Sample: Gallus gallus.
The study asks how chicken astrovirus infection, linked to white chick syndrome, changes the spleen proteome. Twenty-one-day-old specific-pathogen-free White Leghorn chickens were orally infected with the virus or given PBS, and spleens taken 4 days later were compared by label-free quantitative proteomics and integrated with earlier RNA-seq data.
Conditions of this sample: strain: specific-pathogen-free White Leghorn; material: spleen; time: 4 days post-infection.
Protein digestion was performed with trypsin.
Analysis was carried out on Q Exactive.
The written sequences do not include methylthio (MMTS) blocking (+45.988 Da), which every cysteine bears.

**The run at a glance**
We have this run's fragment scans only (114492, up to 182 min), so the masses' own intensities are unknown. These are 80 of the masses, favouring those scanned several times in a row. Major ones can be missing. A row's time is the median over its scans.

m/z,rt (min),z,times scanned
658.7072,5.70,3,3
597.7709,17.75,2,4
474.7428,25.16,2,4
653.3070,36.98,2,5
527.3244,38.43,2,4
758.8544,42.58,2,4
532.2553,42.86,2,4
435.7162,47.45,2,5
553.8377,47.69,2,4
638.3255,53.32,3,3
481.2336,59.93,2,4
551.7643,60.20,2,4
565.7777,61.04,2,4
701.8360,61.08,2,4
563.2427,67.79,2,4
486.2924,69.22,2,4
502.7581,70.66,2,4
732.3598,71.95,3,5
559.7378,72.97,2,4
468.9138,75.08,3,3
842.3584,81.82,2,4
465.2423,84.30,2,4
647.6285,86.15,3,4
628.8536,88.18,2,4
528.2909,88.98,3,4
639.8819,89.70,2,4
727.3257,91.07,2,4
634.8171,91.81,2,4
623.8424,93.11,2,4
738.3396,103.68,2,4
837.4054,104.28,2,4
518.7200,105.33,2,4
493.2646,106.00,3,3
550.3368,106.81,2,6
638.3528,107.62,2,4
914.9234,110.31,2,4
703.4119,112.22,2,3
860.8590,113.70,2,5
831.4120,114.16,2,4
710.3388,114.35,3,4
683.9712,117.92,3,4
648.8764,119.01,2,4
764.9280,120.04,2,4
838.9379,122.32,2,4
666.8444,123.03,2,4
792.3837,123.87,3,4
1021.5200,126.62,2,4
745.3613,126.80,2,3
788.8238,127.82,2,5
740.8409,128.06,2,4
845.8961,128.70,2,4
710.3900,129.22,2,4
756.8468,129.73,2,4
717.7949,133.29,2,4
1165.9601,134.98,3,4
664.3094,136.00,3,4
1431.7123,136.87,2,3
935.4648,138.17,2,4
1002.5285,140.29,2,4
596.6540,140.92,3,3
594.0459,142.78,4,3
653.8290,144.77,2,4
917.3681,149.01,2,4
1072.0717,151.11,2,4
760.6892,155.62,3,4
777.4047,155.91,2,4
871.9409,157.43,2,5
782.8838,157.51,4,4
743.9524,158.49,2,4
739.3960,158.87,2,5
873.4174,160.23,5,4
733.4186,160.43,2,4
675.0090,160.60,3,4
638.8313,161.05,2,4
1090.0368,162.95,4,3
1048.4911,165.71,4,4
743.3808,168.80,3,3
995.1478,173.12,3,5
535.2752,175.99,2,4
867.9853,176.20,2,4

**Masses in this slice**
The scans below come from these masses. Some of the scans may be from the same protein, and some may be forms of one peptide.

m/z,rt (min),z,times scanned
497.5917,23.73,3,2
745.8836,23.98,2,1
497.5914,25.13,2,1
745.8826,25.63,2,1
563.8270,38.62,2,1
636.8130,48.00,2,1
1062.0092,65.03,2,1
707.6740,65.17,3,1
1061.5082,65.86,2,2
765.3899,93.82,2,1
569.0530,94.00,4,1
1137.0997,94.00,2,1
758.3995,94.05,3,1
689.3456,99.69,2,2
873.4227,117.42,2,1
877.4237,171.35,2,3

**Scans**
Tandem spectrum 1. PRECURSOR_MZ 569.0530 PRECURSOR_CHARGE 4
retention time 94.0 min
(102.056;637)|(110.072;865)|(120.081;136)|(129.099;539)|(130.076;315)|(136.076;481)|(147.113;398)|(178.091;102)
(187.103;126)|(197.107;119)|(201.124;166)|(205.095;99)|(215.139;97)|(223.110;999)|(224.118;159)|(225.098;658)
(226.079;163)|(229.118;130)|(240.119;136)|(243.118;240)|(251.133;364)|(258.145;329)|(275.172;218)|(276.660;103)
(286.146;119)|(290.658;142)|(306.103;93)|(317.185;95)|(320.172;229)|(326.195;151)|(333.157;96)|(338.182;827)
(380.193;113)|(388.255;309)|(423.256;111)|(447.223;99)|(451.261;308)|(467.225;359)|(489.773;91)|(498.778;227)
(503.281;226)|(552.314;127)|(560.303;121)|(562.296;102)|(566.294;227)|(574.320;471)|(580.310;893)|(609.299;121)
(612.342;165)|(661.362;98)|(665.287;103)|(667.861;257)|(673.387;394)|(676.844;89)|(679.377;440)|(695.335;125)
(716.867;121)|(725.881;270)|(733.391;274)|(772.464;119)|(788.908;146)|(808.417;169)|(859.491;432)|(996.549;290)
Likeliest peptide: ISHLEVENQNLHSVVADLQK
Conf.: 0.99
Protein: Elongation factor 1-delta (EEF1D, A0A8V0Y322)
Assigned peaks:
102.06 → immonium E
110.07 → immonium H
147.11 → y1
201.12 → b2
225.10 → internal SH
229.12 → internal EV
258.15 → y2-NH3
275.17 → y2
290.66 → b5²⁺
320.17 → b3-H2O
338.18 → b3
380.19 → internal HLE
388.26 → y3
451.26 → b4
467.23 → internal SHLE
489.77 → y9-H2O²⁺
498.78 → y9²⁺
503.28 → y4
552.31 → a5
562.30 → b5-H2O
574.32 → y5
580.31 → b5
612.34 → y11²⁺
661.36 → b6-H2O
667.86 → y12-NH3²⁺
673.39 → y6
679.38 → b6
733.39 → y13²⁺
772.46 → y7
788.91 → y14-H2O²⁺
808.42 → b7
859.49 → y8
996.55 → y9

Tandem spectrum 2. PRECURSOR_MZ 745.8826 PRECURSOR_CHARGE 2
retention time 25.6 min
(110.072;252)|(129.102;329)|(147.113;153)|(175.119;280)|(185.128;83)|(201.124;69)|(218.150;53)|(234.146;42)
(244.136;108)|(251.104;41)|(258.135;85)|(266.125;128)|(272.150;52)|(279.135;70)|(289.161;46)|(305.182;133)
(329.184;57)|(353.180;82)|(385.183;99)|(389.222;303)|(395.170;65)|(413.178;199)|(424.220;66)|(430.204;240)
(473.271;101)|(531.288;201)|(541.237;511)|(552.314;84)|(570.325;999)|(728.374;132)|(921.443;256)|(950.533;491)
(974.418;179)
Likeliest peptide: STSHQPSPVPPTQK
Conf.: 0.90
Protein: Elongation factor 1-delta (EEF1D, A0A8V0Y322)
Assigned peaks:
110.07 → immonium H
129.10 → y1-H2O
147.11 → y1
266.13 → internal HQ
385.18 → a4
395.17 → b4-H2O
413.18 → b4
424.22 → internal PPTQ
473.27 → y4
531.29 → y10-NH3²⁺
541.24 → b5
552.31 → y5-H2O
570.33 → y5
921.44 → b9
950.53 → y9

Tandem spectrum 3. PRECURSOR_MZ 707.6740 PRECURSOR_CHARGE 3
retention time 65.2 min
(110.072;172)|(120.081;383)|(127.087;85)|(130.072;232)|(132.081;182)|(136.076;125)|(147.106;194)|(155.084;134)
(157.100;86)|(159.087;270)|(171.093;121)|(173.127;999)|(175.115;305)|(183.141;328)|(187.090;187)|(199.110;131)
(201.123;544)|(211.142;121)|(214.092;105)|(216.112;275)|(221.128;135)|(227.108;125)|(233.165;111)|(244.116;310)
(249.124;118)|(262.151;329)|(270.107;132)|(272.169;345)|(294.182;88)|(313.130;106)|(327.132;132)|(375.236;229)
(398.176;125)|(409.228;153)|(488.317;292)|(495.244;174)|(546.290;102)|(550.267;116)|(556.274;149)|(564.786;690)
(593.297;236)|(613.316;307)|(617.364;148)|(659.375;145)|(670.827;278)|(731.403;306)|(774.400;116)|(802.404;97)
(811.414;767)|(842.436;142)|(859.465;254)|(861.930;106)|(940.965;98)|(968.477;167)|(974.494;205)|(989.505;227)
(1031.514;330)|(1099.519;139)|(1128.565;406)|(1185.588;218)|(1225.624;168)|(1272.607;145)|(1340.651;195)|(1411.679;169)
Likeliest peptide: SLAGSASTSSSGPGDQNELLSR
Conf.: 0.99
Protein: Elongation factor 1-delta (EEF1D, A0A8V0Y322)
Assigned peaks:
173.13 → a2
201.12 → b2
262.15 → y2
270.11 → internal PGD
327.13 → internal GPGD
375.24 → y3
488.32 → y4
556.27 → b7-H2O
564.79 → y10²⁺
593.30 → y11²⁺
617.36 → y5
731.40 → y6
842.44 → y7-NH3
859.47 → y7
974.49 → y8
1031.51 → y9
1128.57 → y10
1185.59 → y11

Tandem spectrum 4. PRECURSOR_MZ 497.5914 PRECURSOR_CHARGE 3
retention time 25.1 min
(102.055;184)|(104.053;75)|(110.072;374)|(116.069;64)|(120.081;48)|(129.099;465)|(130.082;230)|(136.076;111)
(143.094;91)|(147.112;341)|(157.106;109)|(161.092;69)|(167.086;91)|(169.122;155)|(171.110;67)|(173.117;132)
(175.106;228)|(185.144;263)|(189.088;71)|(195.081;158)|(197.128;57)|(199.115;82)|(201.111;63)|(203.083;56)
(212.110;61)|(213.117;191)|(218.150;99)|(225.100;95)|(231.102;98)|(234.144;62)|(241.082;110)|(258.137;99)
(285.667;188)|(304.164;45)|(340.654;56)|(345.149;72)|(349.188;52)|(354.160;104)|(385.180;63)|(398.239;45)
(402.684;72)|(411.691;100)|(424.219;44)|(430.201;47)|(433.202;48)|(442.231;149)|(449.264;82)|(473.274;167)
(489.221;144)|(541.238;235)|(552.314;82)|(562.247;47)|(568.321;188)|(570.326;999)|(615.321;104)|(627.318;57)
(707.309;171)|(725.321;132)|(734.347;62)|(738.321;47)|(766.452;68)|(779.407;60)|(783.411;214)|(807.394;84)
Same neutral mass as scan 2, at another charge. Recurring here: that scan's b5, y1, y4 and y5.
Likeliest peptide: STSHQPSPVPPTQK
Conf.: 0.99
Protein: Elongation factor 1-delta (EEF1D, A0A8V0Y322)
Assigned peaks:
110.07 → immonium H
147.11 → y1
161.09 → a2
189.09 → b2
285.67 → y5²⁺
354.16 → b7-H2O²⁺
402.68 → b8-H2O²⁺
411.69 → b8²⁺
424.22 → internal PPTQ
473.27 → y4
541.24 → b5
552.31 → y5-H2O
570.33 → y5
707.31 → b7-H2O
725.32 → b7
766.45 → y7

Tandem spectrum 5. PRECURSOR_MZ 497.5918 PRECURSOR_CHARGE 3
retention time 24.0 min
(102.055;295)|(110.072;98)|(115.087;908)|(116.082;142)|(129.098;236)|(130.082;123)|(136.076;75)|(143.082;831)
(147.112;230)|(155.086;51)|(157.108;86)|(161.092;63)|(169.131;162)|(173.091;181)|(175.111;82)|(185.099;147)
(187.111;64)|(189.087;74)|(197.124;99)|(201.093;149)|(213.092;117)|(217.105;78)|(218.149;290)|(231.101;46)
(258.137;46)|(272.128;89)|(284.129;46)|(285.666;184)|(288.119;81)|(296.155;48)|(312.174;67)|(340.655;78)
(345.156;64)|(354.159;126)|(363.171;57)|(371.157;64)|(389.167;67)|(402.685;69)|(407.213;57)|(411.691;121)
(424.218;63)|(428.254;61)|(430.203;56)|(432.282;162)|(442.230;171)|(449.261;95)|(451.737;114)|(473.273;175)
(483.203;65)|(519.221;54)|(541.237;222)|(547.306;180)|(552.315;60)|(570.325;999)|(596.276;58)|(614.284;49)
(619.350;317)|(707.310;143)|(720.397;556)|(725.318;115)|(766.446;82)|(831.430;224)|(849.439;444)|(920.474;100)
Same precursor as scan 4. The peaks in common include that scan's b5, b7, b8²⁺, y1, y4, y5, y5²⁺ and y7.
Likeliest peptide: STSHQPSPVPPTQK
Conf.: 0.99
Protein: Elongation factor 1-delta (EEF1D, A0A8V0Y322)
Assigned peaks:
110.07 → immonium H
147.11 → y1
161.09 → a2
189.09 → b2
285.67 → y5²⁺
354.16 → b7-H2O²⁺
402.69 → b8-H2O²⁺
411.69 → b8²⁺
424.22 → internal PPTQ
473.27 → y4
541.24 → b5
552.32 → y5-H2O
570.33 → y5
707.31 → b7-H2O
725.32 → b7
766.45 → y7

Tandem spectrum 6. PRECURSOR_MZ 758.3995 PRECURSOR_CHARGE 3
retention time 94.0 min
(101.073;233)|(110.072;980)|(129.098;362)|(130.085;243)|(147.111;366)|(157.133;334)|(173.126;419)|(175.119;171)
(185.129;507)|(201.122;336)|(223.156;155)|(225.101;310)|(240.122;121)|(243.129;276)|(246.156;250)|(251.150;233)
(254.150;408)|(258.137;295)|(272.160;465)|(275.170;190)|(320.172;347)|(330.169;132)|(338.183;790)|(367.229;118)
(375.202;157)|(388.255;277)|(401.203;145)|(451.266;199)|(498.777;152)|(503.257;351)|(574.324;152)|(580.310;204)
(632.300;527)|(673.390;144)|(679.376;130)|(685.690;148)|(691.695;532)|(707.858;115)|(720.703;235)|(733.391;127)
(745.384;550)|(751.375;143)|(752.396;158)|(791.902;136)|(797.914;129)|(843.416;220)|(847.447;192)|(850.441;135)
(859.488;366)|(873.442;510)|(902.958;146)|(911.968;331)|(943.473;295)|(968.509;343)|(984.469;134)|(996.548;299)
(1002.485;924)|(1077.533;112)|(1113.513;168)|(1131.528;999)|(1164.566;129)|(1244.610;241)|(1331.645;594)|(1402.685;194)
The same neutral mass as scan 1, at another charge and at about the same time. Shared peaks include scan 1's y2, y3, y5, y6, y8, y9, y9²⁺ and y13²⁺.
Likeliest peptide: ISHLEVENQNLHSVVADLQK
Conf.: 0.99
Protein: Elongation factor 1-delta (EEF1D, A0A8V0Y322)
Assigned peaks:
110.07 → immonium H
130.09 → y1-NH3
147.11 → y1
173.13 → a2
201.12 → b2
223.16 → internal HL-CO
251.15 → internal HL
275.17 → y2
320.17 → b3-H2O
338.18 → b3
388.26 → y3
451.27 → b4
498.78 → y9²⁺
574.32 → y5
580.31 → b5
673.39 → y6
679.38 → b6
691.70 → y18³⁺
707.86 → b12²⁺
720.70 → y19³⁺
733.39 → y13²⁺
751.38 → b13²⁺
752.40 → prec-H2O³⁺
791.90 → b14-H2O²⁺
797.91 → y14²⁺
847.45 → y15²⁺
850.44 → b15²⁺
859.49 → y8
902.96 → y16-H2O²⁺
911.97 → y16²⁺
943.47 → b17²⁺
968.51 → y17²⁺
996.55 → y9
1164.57 → b10
Probably co-isolated: IASLEEQLEQEAR/2 at m/z 758.39, with y1 175.12, b2 185.13, y2 246.16, b3 272.16, y4 503.26, y5 632.30, y6 745.38, y7 873.44, y8 1002.49, y9 1131.53, y10 1244.61, y11 1331.65, y12 1402.69

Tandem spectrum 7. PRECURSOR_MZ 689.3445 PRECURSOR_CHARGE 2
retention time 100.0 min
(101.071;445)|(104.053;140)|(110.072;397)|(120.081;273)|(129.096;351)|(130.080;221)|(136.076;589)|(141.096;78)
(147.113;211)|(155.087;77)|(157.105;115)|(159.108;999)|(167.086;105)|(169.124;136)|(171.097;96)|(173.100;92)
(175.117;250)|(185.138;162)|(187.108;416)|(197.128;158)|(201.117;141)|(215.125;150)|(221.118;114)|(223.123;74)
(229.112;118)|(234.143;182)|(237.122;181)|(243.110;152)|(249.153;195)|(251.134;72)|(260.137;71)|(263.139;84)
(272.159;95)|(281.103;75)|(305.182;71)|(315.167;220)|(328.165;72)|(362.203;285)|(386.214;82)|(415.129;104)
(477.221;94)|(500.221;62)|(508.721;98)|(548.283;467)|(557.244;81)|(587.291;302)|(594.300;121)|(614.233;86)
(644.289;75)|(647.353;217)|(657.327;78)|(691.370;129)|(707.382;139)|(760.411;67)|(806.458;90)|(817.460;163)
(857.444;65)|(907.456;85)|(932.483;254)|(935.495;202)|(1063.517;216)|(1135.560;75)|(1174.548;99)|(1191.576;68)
Likeliest peptide: SVQMDGLVWGASK
Conf.: 0.99
Protein: Elongation factor 1-delta (EEF1D, A0A8V0Y322)
Assigned peaks:
101.07 → immonium Q
104.05 → immonium M
147.11 → y1
187.11 → b2
234.14 → y2
305.18 → y3
315.17 → b3
362.20 → y4
548.28 → y5
587.29 → y11-H2O²⁺
647.35 → y6
817.46 → y8
932.48 → y9
1063.52 → y10
1174.55 → y11-NH3
1191.58 → y11

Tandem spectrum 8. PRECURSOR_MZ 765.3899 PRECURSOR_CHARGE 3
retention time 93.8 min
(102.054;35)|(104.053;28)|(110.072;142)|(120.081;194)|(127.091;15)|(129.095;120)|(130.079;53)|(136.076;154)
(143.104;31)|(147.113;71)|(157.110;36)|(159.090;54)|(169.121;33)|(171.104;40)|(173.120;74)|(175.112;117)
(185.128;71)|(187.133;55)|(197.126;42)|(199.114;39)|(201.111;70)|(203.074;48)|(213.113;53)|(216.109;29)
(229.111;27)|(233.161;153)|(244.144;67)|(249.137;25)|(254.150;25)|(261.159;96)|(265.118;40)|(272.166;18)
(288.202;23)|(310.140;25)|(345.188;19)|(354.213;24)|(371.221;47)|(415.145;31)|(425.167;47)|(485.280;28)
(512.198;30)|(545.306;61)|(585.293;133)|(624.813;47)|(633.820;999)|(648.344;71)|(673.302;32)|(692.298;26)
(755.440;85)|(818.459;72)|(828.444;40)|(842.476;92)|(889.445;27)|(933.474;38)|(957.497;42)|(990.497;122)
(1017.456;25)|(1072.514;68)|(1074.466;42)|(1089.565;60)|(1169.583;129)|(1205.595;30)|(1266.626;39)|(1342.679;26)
Likeliest peptide: FLAPEHQEPGVVGDGLYNPVR
Conf.: 0.90
Protein: BTB domain and CNC homolog 2 (BACH2, A0A3Q2UDQ5)
Assigned peaks:
102.05 → immonium E
110.07 → immonium H
120.08 → immonium F
136.08 → immonium Y
157.11 → y1-H2O
233.16 → a2
254.15 → internal PGV
261.16 → b2
354.21 → y3-NH3
485.28 → y4
648.34 → y5
818.46 → y7
933.47 → y8
990.50 → y9
1089.57 → y10
1205.60 → b11
Probably co-isolated: LFPPDDSPLPVSSR/2 at m/z 763.90, with y5 545.31, y7 755.44, y8 842.48, y9 957.50, y11 1169.58, y12 1266.63

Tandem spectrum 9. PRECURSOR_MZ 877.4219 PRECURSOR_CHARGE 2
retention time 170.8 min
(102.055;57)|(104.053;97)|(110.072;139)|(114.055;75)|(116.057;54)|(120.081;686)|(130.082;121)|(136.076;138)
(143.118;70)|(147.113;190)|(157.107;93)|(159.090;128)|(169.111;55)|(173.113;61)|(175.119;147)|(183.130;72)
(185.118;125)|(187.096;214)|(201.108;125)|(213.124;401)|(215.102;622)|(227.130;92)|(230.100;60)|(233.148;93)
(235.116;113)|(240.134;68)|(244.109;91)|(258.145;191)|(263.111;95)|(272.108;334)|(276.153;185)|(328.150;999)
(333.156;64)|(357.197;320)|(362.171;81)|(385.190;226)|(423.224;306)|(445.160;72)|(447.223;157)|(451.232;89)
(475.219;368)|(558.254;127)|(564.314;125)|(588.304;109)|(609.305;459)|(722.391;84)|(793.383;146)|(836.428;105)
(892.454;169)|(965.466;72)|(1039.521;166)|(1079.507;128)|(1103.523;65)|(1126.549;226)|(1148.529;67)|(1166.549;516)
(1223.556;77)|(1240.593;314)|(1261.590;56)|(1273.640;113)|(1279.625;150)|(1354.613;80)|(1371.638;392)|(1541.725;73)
Likeliest peptide: [Acetyl]-AVDFLSNENIWFEK
Conf.: 0.99
Protein: Elongation factor 1-delta (EEF1D, A0A8V0Y322)
Assigned peaks:
102.06 → immonium E
114.06 → b1
120.08 → immonium F
147.11 → y1
159.09 → immonium W
213.12 → b2
215.10 → internal VD
258.15 → y2-H2O
276.15 → y2
328.15 → b3
362.17 → internal VDF
423.22 → y3
447.22 → a4
475.22 → b4
588.30 → b5
609.31 → y4
722.39 → y5
836.43 → y6
965.47 → y7
1079.51 → y8
1148.53 → y9-H2O
1166.55 → y9
1279.63 → y10
1541.73 → y12

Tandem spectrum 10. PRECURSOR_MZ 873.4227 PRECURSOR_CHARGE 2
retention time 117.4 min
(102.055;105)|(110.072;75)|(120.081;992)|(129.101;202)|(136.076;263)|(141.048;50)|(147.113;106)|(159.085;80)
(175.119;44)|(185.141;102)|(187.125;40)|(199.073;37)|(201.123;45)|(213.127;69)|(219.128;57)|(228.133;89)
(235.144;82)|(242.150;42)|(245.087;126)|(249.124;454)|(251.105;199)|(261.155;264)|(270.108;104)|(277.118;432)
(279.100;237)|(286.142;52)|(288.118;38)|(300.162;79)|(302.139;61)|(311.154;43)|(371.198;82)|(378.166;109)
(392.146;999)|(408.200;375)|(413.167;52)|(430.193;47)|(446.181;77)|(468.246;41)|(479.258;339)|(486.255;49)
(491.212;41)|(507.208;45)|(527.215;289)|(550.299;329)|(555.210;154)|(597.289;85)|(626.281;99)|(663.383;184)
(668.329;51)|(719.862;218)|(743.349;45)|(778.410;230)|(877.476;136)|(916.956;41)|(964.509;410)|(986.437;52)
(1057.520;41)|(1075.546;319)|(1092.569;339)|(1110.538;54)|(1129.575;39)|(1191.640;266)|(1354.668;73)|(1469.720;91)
Likeliest peptide: FEDYVQSVDIAAFNK
Conf.: 0.99
Protein: Elongation factor 1-delta (EEF1D, A0A8V0Y322)
Assigned peaks:
102.06 → immonium E
120.08 → immonium F
129.10 → y1-H2O
136.08 → immonium Y
147.11 → y1
228.13 → internal VQ
249.12 → a2
261.16 → y2
277.12 → b2
279.10 → internal DY
378.17 → internal DYV
392.15 → b3
430.19 → internal QSVD
479.26 → y4
507.21 → internal EDYV
527.22 → a4
550.30 → y5
555.21 → b4
663.38 → y6
778.41 → y7
877.48 → y8
964.51 → y9
1075.55 → y10-NH3
1092.57 → y10
1191.64 → y11
1469.72 → y13

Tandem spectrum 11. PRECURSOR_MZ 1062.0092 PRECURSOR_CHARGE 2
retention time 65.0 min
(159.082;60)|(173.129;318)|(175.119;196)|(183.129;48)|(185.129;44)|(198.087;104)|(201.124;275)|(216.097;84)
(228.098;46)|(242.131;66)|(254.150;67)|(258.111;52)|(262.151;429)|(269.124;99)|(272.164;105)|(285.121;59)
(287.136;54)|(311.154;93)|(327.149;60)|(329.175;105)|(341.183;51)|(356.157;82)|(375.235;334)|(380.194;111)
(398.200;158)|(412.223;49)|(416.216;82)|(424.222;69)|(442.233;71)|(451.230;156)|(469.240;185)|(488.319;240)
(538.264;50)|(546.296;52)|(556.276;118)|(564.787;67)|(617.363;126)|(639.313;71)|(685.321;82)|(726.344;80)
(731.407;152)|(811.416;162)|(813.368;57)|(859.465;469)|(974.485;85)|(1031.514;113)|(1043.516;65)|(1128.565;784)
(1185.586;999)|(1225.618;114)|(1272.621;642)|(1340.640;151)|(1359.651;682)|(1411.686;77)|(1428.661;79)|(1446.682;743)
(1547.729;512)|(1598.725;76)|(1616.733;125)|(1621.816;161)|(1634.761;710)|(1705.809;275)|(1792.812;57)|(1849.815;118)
Likeliest peptide: SLAGSASTSSSGPGDQNELLSR via the M+2 peak
Conf.: 0.99
Protein: Elongation factor 1-delta (EEF1D, A0A8V0Y322)
Assigned peaks:
173.13 → a2
175.12 → y1
185.13 → internal LA
198.09 → internal AGS-H2O
201.12 → b2
216.10 → internal AGS
254.15 → b3-H2O
262.15 → y2
272.16 → b3
287.14 → internal AGSA
375.24 → y3
398.20 → b5-H2O
416.22 → b5
469.24 → b6-H2O
488.32 → y4
556.28 → b7-H2O
617.36 → y5
731.41 → y6
859.47 → y7
974.49 → y8
1031.51 → y9
1128.57 → y10
1185.59 → y11
1272.62 → y12
1359.65 → y13
1428.66 → y14-H2O
1446.68 → y14
1547.73 → y15
1634.76 → y16
1705.81 → y17

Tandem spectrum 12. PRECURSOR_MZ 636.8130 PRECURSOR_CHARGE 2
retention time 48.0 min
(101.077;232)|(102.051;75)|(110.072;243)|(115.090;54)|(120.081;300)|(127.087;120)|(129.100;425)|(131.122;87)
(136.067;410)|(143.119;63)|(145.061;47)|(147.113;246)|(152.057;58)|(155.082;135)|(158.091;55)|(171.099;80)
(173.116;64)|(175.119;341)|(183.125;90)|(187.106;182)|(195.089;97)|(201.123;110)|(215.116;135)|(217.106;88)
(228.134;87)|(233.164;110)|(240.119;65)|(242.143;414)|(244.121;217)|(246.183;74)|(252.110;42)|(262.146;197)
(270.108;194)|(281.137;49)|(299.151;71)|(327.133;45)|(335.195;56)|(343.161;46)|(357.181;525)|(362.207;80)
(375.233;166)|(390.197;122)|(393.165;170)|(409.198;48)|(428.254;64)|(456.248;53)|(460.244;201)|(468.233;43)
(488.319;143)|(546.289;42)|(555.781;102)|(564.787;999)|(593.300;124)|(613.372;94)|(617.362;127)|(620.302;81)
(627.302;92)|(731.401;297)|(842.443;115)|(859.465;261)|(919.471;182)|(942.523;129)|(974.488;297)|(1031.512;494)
Relative to scan 3, this peptide measures about 848.39 Da lighter. Shared peaks include that scan's y4, y5, y6, y7, y8, y9, y10²⁺ and y11²⁺.
Likeliest peptide: SGPGDQNELLSR
Conf.: 0.99
Protein: Elongation factor 1-delta (EEF1D, A0A8V0Y322)
Assigned peaks:
145.06 → b2
158.09 → y1-NH3
175.12 → y1
270.11 → internal PGD
327.13 → internal GPGD
375.23 → y3
488.32 → y4
555.78 → y10-H2O²⁺
564.79 → y10²⁺
593.30 → y11²⁺
617.36 → y5
731.40 → y6
842.44 → y7-NH3
859.47 → y7
974.49 → y8
1031.51 → y9

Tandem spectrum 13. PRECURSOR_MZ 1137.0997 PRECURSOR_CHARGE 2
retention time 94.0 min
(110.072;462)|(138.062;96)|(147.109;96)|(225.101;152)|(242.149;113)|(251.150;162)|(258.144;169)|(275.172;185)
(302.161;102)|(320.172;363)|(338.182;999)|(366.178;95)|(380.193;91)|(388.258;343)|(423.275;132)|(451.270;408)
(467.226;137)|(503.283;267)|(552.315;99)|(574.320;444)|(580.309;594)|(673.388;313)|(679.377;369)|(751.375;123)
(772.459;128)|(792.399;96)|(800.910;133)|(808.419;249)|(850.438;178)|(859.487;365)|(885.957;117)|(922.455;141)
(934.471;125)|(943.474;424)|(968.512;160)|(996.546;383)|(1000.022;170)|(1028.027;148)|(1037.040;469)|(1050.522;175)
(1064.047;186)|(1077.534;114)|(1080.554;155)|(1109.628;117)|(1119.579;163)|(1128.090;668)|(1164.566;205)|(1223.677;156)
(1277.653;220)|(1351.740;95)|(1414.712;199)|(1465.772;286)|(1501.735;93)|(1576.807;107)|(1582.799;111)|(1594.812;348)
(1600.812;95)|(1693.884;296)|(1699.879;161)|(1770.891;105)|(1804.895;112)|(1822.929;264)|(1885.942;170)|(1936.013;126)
The same neutral mass as scan 1, at another charge and at about the same time. The peaks in common include scan 1's y2, y3, y4, y5, y6, y7, y8 and y9.
Likeliest peptide: ISHLEVENQNLHSVVADLQK
Conf.: 0.99
Protein: Elongation factor 1-delta (EEF1D, A0A8V0Y322)
Assigned peaks:
110.07 → immonium H
225.10 → internal SH
242.15 → internal LQ
251.15 → internal HL
258.14 → y2-NH3
275.17 → y2
320.17 → b3-H2O
338.18 → b3
380.19 → internal HLE
388.26 → y3
423.28 → a4
451.27 → b4
467.23 → internal SHLE
503.28 → y4
552.32 → a5
574.32 → y5
580.31 → b5
673.39 → y6
679.38 → b6
751.38 → b13²⁺
772.46 → y7
792.40 → b14-NH3²⁺
800.91 → b14²⁺
808.42 → b7
850.44 → b15²⁺
859.49 → y8
885.96 → b16²⁺
922.46 → b8
934.47 → b17-H2O²⁺
943.47 → b17²⁺
968.51 → y17²⁺
996.55 → y9
1000.02 → b18²⁺
1028.03 → y18-H2O²⁺
1037.04 → y18²⁺
1050.52 → b9
1064.05 → b19²⁺
1080.55 → y19²⁺
1109.63 → y10
1128.09 → prec-H2O²⁺
1164.57 → b10
1223.68 → y11
1277.65 → b11
1351.74 → y12
1414.71 → b12
1465.77 → y13
1501.74 → b13
1576.81 → y14-H2O
1582.80 → b14-H2O
1594.81 → y14
1600.81 → b14
1693.88 → y15
1699.88 → b15
1822.93 → y16
1885.94 → b17
1936.01 → y17

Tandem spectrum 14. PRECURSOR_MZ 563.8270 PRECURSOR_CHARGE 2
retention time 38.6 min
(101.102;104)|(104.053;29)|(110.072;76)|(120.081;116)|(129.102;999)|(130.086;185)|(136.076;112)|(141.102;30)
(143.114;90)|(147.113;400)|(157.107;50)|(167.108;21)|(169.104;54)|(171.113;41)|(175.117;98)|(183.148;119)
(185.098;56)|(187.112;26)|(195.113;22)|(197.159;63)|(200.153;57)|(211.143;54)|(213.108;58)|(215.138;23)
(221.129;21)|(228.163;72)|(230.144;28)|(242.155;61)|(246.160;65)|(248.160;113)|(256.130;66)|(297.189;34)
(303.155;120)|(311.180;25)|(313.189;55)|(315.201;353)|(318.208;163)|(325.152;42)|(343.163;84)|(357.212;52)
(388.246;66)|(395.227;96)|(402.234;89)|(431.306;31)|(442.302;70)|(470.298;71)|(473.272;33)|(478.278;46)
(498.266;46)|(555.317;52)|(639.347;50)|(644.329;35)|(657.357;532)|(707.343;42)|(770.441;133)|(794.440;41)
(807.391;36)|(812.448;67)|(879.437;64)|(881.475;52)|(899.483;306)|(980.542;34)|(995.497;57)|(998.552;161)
Likeliest peptide: KVELPSASPAK
Conf.: 0.99
Protein: Elongation factor 1-delta (EEF1D, A0A8V0Y322)
Assigned peaks:
129.10 → y1-H2O
130.09 → y1-NH3
147.11 → y1
211.14 → b2-NH3
256.13 → internal PSA
297.19 → y3-H2O
315.20 → y3
343.16 → internal PSAS
357.21 → b3
402.23 → y4
442.30 → a4
470.30 → b4
473.27 → y5
555.32 → prec-NH3²⁺
639.35 → y7-H2O
657.36 → y7
770.44 → y8
794.44 → b8-H2O
812.45 → b8
881.48 → y9-H2O
899.48 → y9
980.54 → b10
998.55 → y10

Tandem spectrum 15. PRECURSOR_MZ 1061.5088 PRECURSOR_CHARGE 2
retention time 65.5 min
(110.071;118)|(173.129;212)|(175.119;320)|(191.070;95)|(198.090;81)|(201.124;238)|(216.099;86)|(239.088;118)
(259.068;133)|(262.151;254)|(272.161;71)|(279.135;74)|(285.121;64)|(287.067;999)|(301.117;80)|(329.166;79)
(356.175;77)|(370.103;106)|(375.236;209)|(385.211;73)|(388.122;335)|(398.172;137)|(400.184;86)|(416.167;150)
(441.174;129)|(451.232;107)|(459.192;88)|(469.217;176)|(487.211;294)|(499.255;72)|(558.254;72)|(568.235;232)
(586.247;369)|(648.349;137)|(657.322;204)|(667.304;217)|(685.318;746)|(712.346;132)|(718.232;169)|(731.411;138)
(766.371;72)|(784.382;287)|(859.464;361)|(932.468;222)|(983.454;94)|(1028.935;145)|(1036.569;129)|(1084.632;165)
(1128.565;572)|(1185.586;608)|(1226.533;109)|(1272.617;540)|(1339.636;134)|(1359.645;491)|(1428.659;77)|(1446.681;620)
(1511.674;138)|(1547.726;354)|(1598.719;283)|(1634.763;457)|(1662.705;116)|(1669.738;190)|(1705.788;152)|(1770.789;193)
Likeliest peptide: SLAGSASTSSSGPGDQNELLSR via the M+1 peak
Conf.: 0.99
Protein: Elongation factor 1-delta (EEF1D, A0A8V0Y322)
Assigned peaks:
173.13 → a2
175.12 → y1
201.12 → b2
216.10 → internal AGS
262.15 → y2
272.16 → b3
301.12 → internal GDQ
375.24 → y3
657.32 → b8-H2O
731.41 → y6
859.46 → y7
1128.57 → y10
1185.59 → y11
1272.62 → y12
1359.65 → y13
1446.68 → y14
1547.73 → y15
1634.76 → y16
1705.79 → y17

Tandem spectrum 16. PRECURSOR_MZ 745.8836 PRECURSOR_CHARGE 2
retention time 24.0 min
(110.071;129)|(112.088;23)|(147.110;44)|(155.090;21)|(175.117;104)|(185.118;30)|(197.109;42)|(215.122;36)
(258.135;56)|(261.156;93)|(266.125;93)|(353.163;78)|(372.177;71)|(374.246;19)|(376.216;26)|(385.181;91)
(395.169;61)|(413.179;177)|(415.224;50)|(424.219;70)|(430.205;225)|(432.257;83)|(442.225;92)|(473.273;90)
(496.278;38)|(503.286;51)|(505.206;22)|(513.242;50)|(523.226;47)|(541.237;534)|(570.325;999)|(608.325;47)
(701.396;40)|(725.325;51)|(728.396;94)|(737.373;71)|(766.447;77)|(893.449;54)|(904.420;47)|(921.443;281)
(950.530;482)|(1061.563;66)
Same neutral mass as scan 4, in a different charge state. Recurring here: scan 4's b5, b7, y1, y4, y5 and y7.
Likeliest peptide: STSHQPSPVPPTQK
Conf.: 0.99
Protein: Elongation factor 1-delta (EEF1D, A0A8V0Y322)
Assigned peaks:
110.07 → immonium H
147.11 → y1
266.13 → internal HQ
376.22 → y3
385.18 → a4
395.17 → b4-H2O
413.18 → b4
424.22 → internal PPTQ
473.27 → y4
513.24 → a5
523.23 → b5-H2O
541.24 → b5
570.33 → y5
608.33 → y11²⁺
725.33 → b7
737.37 → prec-NH3²⁺
766.45 → y7
893.45 → a9
904.42 → b9-NH3
921.44 → b9
950.53 → y9
1061.56 → y10-NH3

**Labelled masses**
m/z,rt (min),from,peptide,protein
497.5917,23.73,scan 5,STSHQPSPVPPTQK,EEF1D
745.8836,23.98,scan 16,STSHQPSPVPPTQK,EEF1D
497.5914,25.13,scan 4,STSHQPSPVPPTQK,EEF1D
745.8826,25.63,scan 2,STSHQPSPVPPTQK,EEF1D
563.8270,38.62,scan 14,KVELPSASPAK,EEF1D
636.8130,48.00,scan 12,SGPGDQNELLSR,EEF1D
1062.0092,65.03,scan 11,SLAGSASTSSSGPGDQNELLSR via the M+2 peak,EEF1D
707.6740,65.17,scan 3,SLAGSASTSSSGPGDQNELLSR,EEF1D
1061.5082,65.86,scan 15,SLAGSASTSSSGPGDQNELLSR via the M+1 peak,EEF1D
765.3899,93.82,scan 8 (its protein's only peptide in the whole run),FLAPEHQEPGVVGDGLYNPVR,BACH2 (rests on one peptide)
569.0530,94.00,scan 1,ISHLEVENQNLHSVVADLQK,EEF1D
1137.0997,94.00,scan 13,ISHLEVENQNLHSVVADLQK,EEF1D
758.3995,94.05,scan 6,ISHLEVENQNLHSVVADLQK,EEF1D
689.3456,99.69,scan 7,SVQMDGLVWGASK,EEF1D
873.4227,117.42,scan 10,FEDYVQSVDIAAFNK,EEF1D
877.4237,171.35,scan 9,[Acetyl]-AVDFLSNENIWFEK,EEF1D

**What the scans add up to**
- Scans 1, 2, 3, 4, 5, 6, 7, 9, 10, 11, 12, 13, 14, 15 and 16: 8 peptides of Elongation factor 1-delta (EEF1D, A0A8V0Y322). These scans cover residues 436-449, 496-537, 552-565, 575-585, 664-676 and 710-724 of its 725 residues.